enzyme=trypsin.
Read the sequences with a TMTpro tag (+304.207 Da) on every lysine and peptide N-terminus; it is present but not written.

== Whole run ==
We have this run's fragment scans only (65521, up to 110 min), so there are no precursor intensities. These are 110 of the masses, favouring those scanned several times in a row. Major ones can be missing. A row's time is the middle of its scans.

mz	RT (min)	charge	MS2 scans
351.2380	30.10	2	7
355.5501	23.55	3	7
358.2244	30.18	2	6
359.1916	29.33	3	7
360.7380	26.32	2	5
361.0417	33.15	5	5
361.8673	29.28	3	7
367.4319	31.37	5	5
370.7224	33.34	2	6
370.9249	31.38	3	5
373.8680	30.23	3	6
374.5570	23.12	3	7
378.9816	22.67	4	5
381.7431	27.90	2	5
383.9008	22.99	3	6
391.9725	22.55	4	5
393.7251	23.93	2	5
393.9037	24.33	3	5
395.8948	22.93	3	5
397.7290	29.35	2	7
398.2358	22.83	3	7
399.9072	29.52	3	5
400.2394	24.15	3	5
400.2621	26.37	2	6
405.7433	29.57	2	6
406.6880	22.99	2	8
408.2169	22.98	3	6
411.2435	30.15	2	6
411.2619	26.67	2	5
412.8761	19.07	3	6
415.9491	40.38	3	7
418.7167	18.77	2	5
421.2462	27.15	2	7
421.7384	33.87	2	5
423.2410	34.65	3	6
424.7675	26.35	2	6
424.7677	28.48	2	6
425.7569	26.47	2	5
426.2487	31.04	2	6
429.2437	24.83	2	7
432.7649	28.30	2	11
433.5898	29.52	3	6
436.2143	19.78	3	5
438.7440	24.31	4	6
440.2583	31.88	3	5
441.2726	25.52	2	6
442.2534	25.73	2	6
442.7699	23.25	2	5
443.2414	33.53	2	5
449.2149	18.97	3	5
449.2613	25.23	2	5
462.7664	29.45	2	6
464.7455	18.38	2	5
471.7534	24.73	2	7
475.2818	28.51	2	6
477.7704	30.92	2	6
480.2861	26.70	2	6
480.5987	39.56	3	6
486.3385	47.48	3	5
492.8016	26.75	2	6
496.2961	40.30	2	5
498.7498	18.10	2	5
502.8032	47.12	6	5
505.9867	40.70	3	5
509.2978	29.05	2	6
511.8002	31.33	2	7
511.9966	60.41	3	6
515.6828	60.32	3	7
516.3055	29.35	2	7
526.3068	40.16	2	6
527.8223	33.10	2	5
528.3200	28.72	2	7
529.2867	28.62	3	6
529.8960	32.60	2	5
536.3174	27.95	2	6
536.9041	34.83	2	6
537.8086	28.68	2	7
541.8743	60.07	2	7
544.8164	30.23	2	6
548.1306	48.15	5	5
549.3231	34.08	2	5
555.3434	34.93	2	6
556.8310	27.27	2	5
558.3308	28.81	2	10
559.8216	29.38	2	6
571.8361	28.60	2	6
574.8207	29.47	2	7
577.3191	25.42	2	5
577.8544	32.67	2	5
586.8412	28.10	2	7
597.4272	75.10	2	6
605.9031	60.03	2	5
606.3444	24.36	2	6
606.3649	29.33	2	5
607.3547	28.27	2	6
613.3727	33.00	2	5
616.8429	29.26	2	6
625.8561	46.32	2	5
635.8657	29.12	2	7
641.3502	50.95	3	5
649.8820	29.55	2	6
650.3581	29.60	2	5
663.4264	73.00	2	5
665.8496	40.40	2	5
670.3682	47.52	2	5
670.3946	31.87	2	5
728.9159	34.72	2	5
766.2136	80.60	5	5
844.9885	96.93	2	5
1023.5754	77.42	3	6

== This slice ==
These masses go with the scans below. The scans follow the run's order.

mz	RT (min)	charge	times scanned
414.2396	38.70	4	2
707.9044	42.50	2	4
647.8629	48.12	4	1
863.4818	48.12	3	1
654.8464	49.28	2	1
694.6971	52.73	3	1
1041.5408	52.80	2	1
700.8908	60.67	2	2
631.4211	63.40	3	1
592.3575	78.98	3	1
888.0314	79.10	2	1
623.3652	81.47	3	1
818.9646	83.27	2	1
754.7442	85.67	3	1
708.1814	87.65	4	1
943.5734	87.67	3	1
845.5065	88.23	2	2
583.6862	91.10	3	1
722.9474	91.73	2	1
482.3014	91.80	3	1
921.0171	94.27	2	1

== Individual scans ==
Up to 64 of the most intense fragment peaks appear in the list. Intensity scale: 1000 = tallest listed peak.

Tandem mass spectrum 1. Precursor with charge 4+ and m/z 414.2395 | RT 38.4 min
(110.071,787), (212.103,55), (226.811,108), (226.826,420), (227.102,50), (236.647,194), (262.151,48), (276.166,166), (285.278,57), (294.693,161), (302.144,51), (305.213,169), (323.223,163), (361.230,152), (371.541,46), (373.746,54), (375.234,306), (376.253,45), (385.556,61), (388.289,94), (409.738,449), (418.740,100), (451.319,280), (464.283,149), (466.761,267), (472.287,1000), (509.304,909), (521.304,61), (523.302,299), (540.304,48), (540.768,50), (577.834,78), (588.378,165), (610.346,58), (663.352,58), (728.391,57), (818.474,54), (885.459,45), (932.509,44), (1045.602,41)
Annotation: y2 276.166; y3 375.234; y4 472.287; y4++ 236.647; y8++ 418.740; b4 818.474; b4++ 409.738; b6 932.509; b6++ 466.761; b7 1045.602; b7++ 523.302; imm H 110.071; whole tag 305.213
Putative IDs:
- RIEN(deam)GGLHPVTR [0.98]

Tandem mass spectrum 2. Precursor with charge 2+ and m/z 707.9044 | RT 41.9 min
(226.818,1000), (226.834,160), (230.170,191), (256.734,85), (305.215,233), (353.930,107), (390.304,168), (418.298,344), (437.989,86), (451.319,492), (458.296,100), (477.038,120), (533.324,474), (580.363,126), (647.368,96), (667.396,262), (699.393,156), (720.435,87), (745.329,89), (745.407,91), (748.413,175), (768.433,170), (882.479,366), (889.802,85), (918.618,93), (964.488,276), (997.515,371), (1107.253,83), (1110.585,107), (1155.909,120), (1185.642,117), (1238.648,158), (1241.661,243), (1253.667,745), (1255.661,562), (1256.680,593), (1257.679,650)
Annotation: y1 451.319; y2 580.363; y3 667.396; y4 768.433; y5 882.479; y6 997.515; b1 418.298; b2 533.324; b3 647.368; b4 748.413; b6 964.488; a1 390.304; precursor-NH3++ 699.393; whole tag 305.215
Putative IDs:
- IN(deam)NTSEK [0.99]

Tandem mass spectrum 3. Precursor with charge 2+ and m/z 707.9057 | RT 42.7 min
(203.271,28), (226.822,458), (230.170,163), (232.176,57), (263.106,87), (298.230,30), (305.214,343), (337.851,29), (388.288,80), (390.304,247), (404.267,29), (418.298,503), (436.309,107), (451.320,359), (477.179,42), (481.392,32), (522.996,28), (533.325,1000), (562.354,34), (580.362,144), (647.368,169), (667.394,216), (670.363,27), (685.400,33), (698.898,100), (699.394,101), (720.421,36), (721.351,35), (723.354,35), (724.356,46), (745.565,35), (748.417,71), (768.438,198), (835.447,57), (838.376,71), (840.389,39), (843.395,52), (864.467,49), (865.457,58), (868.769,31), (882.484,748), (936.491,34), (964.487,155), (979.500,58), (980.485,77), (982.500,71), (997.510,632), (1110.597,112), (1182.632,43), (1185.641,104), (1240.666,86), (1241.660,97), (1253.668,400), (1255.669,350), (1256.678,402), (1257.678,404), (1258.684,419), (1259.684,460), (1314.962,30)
Same precursor as scan 2. Shared peaks include scan 2's b4, b6, y1, y2, y3, y4, y5 and y6.
Annotation: y1 451.320; y2 580.362; y3 667.394; y4 768.438; y5 882.484; y6 997.510; b1 418.298; b2 533.325; b3 647.368; b4 748.417; b5 835.447; b6 964.487; y2-H2O 562.354; y5-H2O 864.467; y5-NH3 865.457; y6-H2O 979.500; y6-NH3 980.485; a1 390.304; a4 720.421; a6 936.491; precursor-H2O++ 698.898; precursor-NH3++ 699.394; whole tag 305.214
Putative IDs:
- IN(deam)NTSEK [0.99]

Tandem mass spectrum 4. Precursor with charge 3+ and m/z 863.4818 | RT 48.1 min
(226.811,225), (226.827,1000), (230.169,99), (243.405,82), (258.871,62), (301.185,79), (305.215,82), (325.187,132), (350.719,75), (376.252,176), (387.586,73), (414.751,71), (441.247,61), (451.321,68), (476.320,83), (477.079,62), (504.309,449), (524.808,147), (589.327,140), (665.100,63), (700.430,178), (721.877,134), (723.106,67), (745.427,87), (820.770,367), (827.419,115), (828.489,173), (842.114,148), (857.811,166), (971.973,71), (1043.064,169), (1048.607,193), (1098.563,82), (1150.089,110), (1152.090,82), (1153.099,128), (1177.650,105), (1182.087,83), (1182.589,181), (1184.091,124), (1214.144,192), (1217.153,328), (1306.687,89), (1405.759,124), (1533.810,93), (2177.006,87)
Annotation: y6 1048.607; y6++ 524.808; y7 1177.650; y7++ 589.327; y8 1306.687; y9 1405.759; y10 1533.810; y15++ 1043.064; b1 376.252; b2 504.309; b4 700.430; b5 828.489; a2 476.320; precursor-NH3+++ 857.811; int. QPV 325.187; whole tag 305.215
Putative IDs:
- AQPVQVQQVEEPKENTR [0.99]

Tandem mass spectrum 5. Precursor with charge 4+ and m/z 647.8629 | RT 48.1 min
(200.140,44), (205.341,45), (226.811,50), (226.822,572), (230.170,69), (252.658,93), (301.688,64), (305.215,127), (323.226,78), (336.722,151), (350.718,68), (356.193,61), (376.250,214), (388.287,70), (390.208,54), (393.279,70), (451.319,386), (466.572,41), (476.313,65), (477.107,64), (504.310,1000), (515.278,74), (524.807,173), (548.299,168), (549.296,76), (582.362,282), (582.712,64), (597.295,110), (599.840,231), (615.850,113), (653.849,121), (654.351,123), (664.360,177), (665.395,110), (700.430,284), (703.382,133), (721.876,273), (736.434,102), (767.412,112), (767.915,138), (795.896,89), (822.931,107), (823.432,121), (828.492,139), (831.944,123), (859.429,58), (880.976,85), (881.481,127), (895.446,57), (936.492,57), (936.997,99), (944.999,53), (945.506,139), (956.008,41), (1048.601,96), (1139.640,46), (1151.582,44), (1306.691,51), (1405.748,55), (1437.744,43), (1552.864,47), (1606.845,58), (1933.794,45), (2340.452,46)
Same neutral mass as scan 4, at another charge and at about the same time. Shared peaks include that scan's b1, b2, b4, b5, y6, y6++, y8 and y9.
Annotation: y3 390.208; y6 1048.601; y6++ 524.807; y8 1306.691; y8++ 653.849; y9 1405.748; y9++ 703.382; y10++ 767.412; y12++ 880.976; y13++ 944.999; b1 376.250; b2 504.310; b4 700.430; b5 828.492; y11-NH3++ 822.931; y13-NH3++ 936.492; a2 476.313; int. QVQ 356.193; whole tag 305.215; y8++ isotope 654.351; y10++ isotope 767.915; y11-NH3++ isotope 823.432; y12++ isotope 881.481; y13-NH3++ isotope 936.997
Putative IDs:
- AQPVQVQQVEEPKENTR [0.99]

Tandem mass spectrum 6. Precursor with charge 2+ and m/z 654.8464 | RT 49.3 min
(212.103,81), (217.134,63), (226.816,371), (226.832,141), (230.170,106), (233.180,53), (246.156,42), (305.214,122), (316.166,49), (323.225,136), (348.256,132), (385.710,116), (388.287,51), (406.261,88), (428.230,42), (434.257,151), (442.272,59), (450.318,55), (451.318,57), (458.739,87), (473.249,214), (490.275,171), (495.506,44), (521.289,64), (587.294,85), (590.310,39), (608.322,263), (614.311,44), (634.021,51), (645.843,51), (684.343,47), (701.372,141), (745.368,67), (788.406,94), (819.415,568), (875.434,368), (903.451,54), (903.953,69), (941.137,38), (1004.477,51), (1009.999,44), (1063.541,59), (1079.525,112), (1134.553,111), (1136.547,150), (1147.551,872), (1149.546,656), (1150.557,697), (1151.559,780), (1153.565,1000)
Annotation: y2 246.156; y4 490.275; y6 701.372; y7 788.406; y8 875.434; b1 434.257; b2 521.289; b3 608.322; b5 819.415; b7 1063.541; y4-NH3 473.249; y5-NH3 587.294; y6-NH3 684.343; b3-H2O 590.310; a1 406.261; precursor-H2O++ 645.843; int. PFA 316.166; whole tag 305.214
Putative IDs:
- ESSPNPFAR [0.99]

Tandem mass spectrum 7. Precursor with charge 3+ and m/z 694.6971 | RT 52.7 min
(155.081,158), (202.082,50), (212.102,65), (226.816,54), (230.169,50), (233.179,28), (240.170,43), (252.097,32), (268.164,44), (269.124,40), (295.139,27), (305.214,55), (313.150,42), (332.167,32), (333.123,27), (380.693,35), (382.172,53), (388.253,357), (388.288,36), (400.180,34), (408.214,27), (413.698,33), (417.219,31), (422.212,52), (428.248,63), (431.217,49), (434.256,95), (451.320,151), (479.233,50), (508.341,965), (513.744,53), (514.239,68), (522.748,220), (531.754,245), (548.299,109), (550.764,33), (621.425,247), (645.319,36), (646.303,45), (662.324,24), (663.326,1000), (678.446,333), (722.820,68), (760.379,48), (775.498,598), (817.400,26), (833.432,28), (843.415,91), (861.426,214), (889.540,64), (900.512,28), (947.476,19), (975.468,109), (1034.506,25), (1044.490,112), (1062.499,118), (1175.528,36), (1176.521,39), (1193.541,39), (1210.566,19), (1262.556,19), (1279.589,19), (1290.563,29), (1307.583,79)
Annotation: y1 451.320; y2 508.341; y3 621.425; y4 678.446; y5 775.498; y5++ 388.253; y6 889.540; b1 434.256; b2 548.299; b3 663.326; b4 760.379; b5 861.426; b6 975.468; b7 1062.499; b8 1193.541; b9 1307.583; b3-H2O 645.319; b3-NH3 646.303; b5-H2O 843.415; b7-H2O 1044.490; b8-H2O 1175.528; b8-NH3 1176.521; b9-NH3 1290.563; a5 833.432; a6 947.476; a7 1034.506; a9 1279.589; int. PG 155.081; int. NS 202.082; int. NP 212.102; int. PGI 268.164; int. NPG 269.124; int. PTN-H2O 295.139; int. PTN 313.150; int. NSM 333.123; int. PTNS 400.180; whole tag 305.214
Putative IDs:
- ENDPTNSMNPGIGK [0.99]

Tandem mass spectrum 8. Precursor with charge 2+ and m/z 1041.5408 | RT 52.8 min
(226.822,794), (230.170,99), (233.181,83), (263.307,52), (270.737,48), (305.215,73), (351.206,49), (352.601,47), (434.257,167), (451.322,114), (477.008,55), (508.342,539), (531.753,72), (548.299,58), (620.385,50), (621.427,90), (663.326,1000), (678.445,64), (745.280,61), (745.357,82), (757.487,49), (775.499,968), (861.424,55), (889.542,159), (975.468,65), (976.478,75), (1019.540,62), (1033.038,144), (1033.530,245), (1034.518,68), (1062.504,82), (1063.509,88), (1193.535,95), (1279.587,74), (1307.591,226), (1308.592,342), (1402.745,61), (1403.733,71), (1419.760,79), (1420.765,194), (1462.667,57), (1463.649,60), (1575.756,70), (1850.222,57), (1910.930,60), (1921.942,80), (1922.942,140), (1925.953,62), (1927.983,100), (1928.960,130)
Same neutral mass as scan 7, at another charge and at about the same time. Shared peaks include that scan's b8, b9, y1, y2, y3, y4, y5 and y6.
Annotation: y1 451.322; y2 508.342; y3 621.427; y4 678.445; y5 775.499; y6 889.542; y11 1419.760; b1 434.257; b2 548.299; b3 663.326; b5 861.424; b6 975.468; b7 1062.504; b8 1193.535; b9 1307.591; y11-NH3 1402.745; a9 1279.587; precursor-NH3++ 1033.038; whole tag 305.215; b6 isotope 976.478; b7 isotope 1063.509; b9 isotope 1308.592
Putative IDs:
- ENDPTNSMNPGIGK [0.99]

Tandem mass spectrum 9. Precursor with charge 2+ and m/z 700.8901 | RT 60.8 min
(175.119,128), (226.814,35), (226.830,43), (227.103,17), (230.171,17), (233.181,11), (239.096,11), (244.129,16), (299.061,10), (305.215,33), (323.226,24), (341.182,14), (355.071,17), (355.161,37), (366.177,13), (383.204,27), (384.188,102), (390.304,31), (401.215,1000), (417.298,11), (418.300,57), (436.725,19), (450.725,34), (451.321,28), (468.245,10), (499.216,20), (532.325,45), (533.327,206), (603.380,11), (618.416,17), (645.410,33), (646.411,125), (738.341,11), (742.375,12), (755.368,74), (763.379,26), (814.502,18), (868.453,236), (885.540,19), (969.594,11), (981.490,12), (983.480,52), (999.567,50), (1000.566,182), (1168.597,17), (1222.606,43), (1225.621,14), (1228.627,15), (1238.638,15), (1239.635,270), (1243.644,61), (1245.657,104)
Annotation: y1 175.119; y3 401.215; y7 755.368; y8 868.453; y9 983.480; b1 418.300; b2 533.327; b3 646.411; b5 814.502; b6 885.540; b7 1000.566; y3-H2O 383.204; y3-NH3 384.188; y4-NH3 499.216; y7-NH3 738.341; a1 390.304; a3 618.416; int. PE 227.103; int. PAAD 355.161; whole tag 305.215
Putative IDs:
- IDLPAADPER [0.99]

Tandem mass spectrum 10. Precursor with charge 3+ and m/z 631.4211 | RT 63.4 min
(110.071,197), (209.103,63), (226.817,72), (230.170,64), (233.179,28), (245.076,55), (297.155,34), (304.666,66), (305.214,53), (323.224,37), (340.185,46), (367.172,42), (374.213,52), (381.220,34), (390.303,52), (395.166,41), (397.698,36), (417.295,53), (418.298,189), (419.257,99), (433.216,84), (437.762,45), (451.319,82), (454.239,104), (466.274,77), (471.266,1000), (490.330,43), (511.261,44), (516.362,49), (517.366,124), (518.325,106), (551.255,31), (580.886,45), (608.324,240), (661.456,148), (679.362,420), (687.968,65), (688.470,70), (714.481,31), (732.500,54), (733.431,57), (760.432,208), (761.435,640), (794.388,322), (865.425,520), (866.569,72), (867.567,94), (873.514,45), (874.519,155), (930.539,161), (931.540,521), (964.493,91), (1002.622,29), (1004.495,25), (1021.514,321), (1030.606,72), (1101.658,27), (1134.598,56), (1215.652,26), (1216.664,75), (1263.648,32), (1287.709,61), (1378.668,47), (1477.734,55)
Annotation: y1 451.319; y3 661.456; y4 732.500; y7++ 687.968; b1 419.257; b2 518.325; b5++ 580.886; y4-H2O 714.481; a2 490.330; whole tag 305.214; y7++ isotope 688.470
Putative IDs:
- NVPLKAPLK [0.90]

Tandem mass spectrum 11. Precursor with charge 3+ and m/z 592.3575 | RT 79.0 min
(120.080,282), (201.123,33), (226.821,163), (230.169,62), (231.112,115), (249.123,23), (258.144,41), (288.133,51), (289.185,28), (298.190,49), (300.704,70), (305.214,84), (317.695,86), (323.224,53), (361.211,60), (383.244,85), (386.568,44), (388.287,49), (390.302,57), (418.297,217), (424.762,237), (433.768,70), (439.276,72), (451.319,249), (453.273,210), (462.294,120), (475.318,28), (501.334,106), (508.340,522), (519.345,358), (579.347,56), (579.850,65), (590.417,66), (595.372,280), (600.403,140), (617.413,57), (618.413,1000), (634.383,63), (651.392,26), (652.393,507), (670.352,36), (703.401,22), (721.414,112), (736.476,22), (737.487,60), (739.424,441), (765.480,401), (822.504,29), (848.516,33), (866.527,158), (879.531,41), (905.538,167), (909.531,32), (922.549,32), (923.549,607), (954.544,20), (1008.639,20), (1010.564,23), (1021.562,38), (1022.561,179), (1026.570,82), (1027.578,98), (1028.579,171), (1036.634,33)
Annotation: y1 451.319; y2 508.340; y3 595.372; y3++ 298.190; y4 652.393; y5 739.424; y7 909.531; b1 418.297; b2 519.345; b3 618.413; b4 765.480; b5 866.527; b6 923.549; b7 1036.634; y3-H2O++ 289.185; y4-H2O 634.383; y4-H2O++ 317.695; y5-H2O 721.414; y5-H2O++ 361.211; b2-H2O 501.334; b3-H2O 600.403; b5-H2O 848.516; b6-H2O 905.538; a1 390.302; a3 590.417; a4 737.487; a7 1008.639; int. TV 201.123; int. FT-H2O 231.112; int. FT 249.123; int. GLS 258.144; imm F 120.080; whole tag 305.214
Putative IDs:
- ITVFTGLSGSGK [0.99]

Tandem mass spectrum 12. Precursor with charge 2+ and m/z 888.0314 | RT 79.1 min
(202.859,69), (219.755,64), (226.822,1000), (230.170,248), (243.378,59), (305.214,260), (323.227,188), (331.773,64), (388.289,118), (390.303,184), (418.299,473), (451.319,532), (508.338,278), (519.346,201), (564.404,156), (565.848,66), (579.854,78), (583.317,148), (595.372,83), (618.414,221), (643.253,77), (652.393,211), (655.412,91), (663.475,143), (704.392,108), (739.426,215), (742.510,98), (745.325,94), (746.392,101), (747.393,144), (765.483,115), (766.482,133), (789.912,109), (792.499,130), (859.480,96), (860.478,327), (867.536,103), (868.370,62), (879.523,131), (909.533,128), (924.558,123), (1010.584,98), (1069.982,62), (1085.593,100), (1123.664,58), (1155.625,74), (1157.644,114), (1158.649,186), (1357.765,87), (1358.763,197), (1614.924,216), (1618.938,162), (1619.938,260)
The same neutral mass as scan 11, in a different charge state and at about the same time. Shared peaks include that scan's b3, b4, y1, y2, y3, y4, y5 and y7.
Annotation: y1 451.319; y2 508.338; y3 595.372; y4 652.393; y5 739.426; y7 909.533; y8 1010.584; y9 1157.644; y11 1357.765; b1 418.299; b2 519.346; b3 618.414; b4 765.483; b8 1123.664; a1 390.303; precursor-NH3++ 879.523; whole tag 305.214
Putative IDs:
- ITVFTGLSGSGK [0.99]

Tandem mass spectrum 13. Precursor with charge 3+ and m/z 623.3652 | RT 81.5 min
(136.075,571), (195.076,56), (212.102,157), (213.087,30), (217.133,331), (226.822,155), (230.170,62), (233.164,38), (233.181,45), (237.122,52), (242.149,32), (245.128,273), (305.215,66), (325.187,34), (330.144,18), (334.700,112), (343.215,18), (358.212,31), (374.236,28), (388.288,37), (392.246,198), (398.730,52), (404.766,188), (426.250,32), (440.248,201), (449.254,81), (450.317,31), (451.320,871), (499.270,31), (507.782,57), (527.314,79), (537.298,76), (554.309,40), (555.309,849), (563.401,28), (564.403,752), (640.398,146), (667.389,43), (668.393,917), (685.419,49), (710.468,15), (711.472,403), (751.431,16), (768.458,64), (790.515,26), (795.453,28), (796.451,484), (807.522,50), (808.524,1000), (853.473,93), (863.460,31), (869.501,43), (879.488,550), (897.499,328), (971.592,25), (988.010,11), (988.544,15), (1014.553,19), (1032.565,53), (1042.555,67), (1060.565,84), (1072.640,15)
Annotation: y1 451.320; y2 564.403; y3 711.472; y4 808.524; y4++ 404.766; y5 971.592; y6 1072.640; b1 392.246; b2 555.309; b3 668.393; b4 796.451; b5 897.499; b6 1060.565; y4-H2O 790.515; b2-H2O 537.298; b5-H2O 879.488; b6-H2O 1042.555; a2 527.314; a3 640.398; a4 768.458; a5 869.501; a6 1032.565; int. PF-CO 217.133; int. LQ 242.149; int. PF 245.128; int. PFI 358.212; imm Y 136.075; whole tag 305.215
Putative IDs:
- SYLQTYPFIK [0.99]

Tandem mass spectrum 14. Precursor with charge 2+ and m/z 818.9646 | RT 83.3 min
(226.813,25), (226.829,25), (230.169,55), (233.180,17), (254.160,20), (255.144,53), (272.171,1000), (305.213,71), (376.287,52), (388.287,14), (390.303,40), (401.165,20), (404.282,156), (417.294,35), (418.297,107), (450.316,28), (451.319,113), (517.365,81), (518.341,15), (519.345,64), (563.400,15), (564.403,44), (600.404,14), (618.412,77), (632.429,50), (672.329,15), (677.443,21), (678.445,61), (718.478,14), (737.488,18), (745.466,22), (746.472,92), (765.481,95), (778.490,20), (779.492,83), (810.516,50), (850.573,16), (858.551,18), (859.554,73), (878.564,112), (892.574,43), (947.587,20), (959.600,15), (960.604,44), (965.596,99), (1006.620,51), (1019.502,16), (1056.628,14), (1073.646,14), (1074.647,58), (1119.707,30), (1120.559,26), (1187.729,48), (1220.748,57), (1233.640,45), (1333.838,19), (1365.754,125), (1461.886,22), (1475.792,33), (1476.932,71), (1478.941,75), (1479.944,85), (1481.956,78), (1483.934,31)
Annotation: y2 272.171; y6 672.329; y10 1120.559; y11 1233.640; b1 404.282; b2 517.365; b3 618.412; b4 765.481; b5 878.564; b6 965.596; b10 1365.754; y2-H2O 254.160; y2-NH3 255.144; b3-H2O 600.404; b6-H2O 947.587; a1 376.287; a4 737.488; a5 850.573; int. PTSD 401.165; whole tag 305.213
Putative IDs:
- VLTFLSPTSDPR [0.99]

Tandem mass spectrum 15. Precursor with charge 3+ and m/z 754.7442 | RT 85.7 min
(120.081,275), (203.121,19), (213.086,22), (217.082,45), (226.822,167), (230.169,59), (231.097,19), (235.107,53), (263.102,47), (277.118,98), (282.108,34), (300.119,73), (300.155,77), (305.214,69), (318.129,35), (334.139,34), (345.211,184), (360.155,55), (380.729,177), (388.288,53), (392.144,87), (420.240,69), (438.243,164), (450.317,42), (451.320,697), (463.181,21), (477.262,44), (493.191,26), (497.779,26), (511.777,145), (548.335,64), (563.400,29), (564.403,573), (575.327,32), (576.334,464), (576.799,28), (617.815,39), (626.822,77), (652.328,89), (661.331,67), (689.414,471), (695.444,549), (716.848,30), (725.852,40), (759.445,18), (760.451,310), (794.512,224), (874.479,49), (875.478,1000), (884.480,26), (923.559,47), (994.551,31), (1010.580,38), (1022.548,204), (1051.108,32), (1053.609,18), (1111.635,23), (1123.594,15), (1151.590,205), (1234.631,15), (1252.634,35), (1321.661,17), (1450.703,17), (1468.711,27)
Annotation: y1 451.320; y2 564.403; y3 695.444; y4 794.512; y5 923.559; y6 1010.580; y7 1111.635; b1 420.240; b2 477.262; b3 576.334; b4 689.414; b5 760.451; b6 875.478; b7 1022.548; b8 1151.590; b9 1252.634; b11 1468.711; y13-H2O++ 884.480; b9-H2O 1234.631; b10-H2O 1321.661; b11-H2O 1450.703; a3 548.335; a7 994.551; a8 1123.594; int. ET-H2O 213.086; int. SE 217.082; int. ET 231.097; int. DF-CO 235.107; int. DF 263.102; int. FE 277.118; int. ETS-H2O 300.119; int. IAD 300.155; int. ETS 318.129; int. ADF 334.139; int. DFE 392.144; int. ADFE 463.181; int. DFET 493.191; imm F 120.081; whole tag 305.214
Putative IDs:
- DGVIADFETSEVMLK [0.99]

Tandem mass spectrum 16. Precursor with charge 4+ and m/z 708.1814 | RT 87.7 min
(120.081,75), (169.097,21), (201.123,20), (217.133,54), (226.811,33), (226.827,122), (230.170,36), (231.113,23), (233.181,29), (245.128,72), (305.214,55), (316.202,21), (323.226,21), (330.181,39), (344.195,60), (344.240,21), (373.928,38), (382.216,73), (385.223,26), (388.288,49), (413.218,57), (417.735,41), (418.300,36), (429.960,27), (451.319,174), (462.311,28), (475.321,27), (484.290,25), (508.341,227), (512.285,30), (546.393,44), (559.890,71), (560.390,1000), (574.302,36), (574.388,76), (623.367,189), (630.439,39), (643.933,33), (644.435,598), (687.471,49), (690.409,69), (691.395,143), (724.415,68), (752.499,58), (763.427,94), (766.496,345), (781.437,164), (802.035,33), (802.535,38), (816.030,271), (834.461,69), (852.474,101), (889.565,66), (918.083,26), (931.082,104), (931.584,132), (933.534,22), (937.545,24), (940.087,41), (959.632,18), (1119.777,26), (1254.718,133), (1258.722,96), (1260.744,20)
Annotation: y1 451.319; y2 508.341; y3 623.367; y4 724.415; y5 781.437; y6 852.474; b1 418.300; b2 475.321; b3 574.388; b4 687.471; b5 1119.777; b5++ 560.390; b7++ 644.435; b9++ 766.496; b10++ 816.030; b11++ 889.565; b12++ 940.087; y5-H2O 763.427; y5-H2O++ 382.216; y6-H2O 834.461; y6-H2O++ 417.735; y7-H2O 933.534; b12-H2O++ 931.082; a3 546.393; int. PA 169.097; int. TV 201.123; int. PF-CO 217.133; int. PF 245.128; int. PFV 344.195; int. PAPF 413.218; int. PAPFV 512.285; imm F 120.081; whole tag 305.214; b12-H2O++ isotope 931.584
Putative IDs:
- LGVLKPAPFVFTVAGTN(deam)GK [0.99]

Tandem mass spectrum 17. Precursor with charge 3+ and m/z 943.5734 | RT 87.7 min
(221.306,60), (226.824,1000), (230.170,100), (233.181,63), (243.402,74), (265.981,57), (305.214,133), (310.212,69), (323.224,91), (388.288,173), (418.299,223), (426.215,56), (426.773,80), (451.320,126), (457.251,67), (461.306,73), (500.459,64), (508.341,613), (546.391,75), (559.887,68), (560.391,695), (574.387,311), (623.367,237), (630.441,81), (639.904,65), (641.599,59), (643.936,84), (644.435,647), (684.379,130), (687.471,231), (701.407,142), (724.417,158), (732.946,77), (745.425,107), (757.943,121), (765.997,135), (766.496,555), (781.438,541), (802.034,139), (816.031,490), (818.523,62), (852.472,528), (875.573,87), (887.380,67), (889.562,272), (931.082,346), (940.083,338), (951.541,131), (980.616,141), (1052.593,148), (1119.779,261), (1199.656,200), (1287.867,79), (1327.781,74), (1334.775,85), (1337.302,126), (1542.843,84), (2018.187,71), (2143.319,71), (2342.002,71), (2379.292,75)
Relative to scan 16, this peptide measures about 1.00 Da lighter. Recurring here: that scan's b5++, b7++, b9++, b10++, b11++, b12++, y1 and y2.
Annotation: y1 451.320; y2 508.341; b1 418.299; b3 574.387; b4 687.471; b5 1119.779; b5++ 560.391; b7 1287.867; b7++ 644.435; b9++ 766.496; b10++ 816.031; b11++ 889.562; b12++ 940.083; b12-H2O++ 931.082; b13-H2O++ 980.616; a3 546.391; whole tag 305.214
Putative IDs:
- LGVLKPAPFVFTVAGTNGK [0.90]

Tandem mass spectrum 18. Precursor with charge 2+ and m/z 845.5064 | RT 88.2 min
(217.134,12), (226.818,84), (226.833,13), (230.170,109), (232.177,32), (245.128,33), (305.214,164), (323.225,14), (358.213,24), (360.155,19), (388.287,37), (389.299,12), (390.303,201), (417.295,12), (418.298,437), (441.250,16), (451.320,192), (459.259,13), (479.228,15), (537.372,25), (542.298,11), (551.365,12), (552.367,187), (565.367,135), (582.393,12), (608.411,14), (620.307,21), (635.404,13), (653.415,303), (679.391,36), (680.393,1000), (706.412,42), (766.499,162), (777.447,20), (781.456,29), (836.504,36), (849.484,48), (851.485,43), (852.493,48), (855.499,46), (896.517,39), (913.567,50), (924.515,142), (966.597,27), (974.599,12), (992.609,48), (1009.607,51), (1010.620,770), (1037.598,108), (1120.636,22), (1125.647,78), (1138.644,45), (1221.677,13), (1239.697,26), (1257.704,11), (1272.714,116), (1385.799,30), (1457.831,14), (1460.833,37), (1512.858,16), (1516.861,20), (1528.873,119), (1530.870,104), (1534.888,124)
Annotation: y1 451.320; y2 552.367; y3 653.415; y4 766.499; y5 913.567; y6 1010.620; y7 1125.647; y8 1272.714; b1 418.298; b2 565.367; b3 680.393; b4 777.447; b5 924.515; b6 1037.598; b7 1138.644; b8 1239.697; y3-H2O 635.404; y6-H2O 992.609; b7-H2O 1120.636; b8-H2O 1221.677; a1 390.303; a2 537.372; a5 896.517; a6 1009.607; precursor-H2O++ 836.504; int. PF-CO 217.134; int. PF 245.128; int. PFL 358.213; int. FDP 360.155; int. PFLT 459.259; whole tag 305.214
Putative IDs:
- IFDPFLTTK [0.99]

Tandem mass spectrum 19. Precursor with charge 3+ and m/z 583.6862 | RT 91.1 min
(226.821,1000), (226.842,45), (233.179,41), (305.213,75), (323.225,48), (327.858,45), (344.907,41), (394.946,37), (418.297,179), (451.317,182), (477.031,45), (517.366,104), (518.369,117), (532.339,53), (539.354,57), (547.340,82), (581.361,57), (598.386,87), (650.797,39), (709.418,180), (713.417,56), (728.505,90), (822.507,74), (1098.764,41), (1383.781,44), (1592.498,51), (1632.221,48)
Annotation: y1 451.317; y2 598.386; y3 713.417; b1 418.297; b2 581.361; b3 709.418; b4 822.507; whole tag 305.213
Putative IDs:
- IYQILTDFK [0.98]

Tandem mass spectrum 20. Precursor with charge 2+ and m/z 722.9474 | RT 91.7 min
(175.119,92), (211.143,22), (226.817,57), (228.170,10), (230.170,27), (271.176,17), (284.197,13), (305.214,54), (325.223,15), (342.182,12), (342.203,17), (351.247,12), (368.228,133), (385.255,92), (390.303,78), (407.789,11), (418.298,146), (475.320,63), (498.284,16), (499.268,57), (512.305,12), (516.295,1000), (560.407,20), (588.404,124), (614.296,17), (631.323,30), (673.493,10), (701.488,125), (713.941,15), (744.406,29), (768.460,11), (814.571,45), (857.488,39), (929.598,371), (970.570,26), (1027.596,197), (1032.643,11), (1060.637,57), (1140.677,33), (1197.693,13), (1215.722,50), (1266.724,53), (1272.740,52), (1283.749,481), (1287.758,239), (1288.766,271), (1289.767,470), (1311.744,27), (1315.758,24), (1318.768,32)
Annotation: y1 175.119; y3 385.255; y4 516.295; y5 631.323; y6 744.406; y7 857.488; y8 970.570; y9 1027.596; b1 418.298; b2 475.320; b3 588.404; b4 701.488; b5 814.571; b6 929.598; b7 1060.637; y2-NH3 271.176; y3-NH3 368.228; y4-H2O 498.284; y4-NH3 499.268; y5-NH3 614.296; a1 390.303; a3 560.407; a4 673.493; a7 1032.643; precursor-H2O++ 713.941; int. PL 211.143; int. GLL 284.197; int. MPL 342.182; int. LLD 342.203; whole tag 305.214
Putative IDs:
- IGLLLDMPLR [0.99]

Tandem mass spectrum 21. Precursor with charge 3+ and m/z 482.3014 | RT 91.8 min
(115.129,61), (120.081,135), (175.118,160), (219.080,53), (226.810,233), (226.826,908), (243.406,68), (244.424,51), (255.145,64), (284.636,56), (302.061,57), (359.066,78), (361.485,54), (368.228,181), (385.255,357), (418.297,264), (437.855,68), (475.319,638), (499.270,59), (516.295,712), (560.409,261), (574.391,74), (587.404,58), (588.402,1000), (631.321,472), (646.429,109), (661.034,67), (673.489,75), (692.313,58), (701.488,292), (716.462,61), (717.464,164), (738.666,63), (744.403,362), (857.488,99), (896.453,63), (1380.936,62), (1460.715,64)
The same neutral mass as scan 20, in a different charge state and at about the same time. Shared peaks include that scan's b3, b4, y1, y3, y4, y5, y6 and y7.
Annotation: y1 175.118; y3 385.255; y4 516.295; y5 631.321; y6 744.403; y7 857.488; b1 418.297; b2 475.319; b3 588.402; b4 701.488; y3-NH3 368.228; y4-NH3 499.270; a3 560.409; a4 673.489
Putative IDs:
- IGLLLDMPLR [0.99]

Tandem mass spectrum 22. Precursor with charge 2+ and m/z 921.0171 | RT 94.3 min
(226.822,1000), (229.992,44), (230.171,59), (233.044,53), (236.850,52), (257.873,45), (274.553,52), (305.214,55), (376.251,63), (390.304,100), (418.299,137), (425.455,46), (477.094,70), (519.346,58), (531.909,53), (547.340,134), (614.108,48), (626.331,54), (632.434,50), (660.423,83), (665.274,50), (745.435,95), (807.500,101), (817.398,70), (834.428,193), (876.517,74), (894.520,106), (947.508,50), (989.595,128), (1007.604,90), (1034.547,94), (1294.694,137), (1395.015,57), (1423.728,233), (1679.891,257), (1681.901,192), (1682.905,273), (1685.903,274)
Annotation: y8 834.428; y9 947.508; y10 1034.547; y12 1294.694; y13 1423.728; b1 418.299; b2 547.340; b3 660.423; b4 807.500; b5 894.520; b6 1007.604; y8-NH3 817.398; b5-H2O 876.517; b6-H2O 989.595; a1 390.304; a2 519.346; a3 632.434; whole tag 305.214
Putative IDs:
- IELFSIPVFGAGMR [0.90]

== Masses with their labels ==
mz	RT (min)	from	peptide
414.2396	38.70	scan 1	RIEN(deam)GGLHPVTR
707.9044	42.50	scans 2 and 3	IN(deam)NTSEK
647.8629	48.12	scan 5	AQPVQVQQVEEPKENTR
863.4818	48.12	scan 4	AQPVQVQQVEEPKENTR
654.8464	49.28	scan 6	ESSPNPFAR
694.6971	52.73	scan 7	ENDPTNSMNPGIGK
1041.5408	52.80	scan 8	ENDPTNSMNPGIGK
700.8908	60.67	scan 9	IDLPAADPER
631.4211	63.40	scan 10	NVPLKAPLK
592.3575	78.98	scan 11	ITVFTGLSGSGK
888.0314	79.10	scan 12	ITVFTGLSGSGK
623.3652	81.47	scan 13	SYLQTYPFIK
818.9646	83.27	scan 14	VLTFLSPTSDPR
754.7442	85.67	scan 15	DGVIADFETSEVMLK
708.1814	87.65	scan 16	LGVLKPAPFVFTVAGTN(deam)GK
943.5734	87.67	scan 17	LGVLKPAPFVFTVAGTNGK
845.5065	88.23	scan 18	IFDPFLTTK
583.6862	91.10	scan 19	IYQILTDFK
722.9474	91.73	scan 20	IGLLLDMPLR
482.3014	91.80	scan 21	IGLLLDMPLR
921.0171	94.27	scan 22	IELFSIPVFGAGMR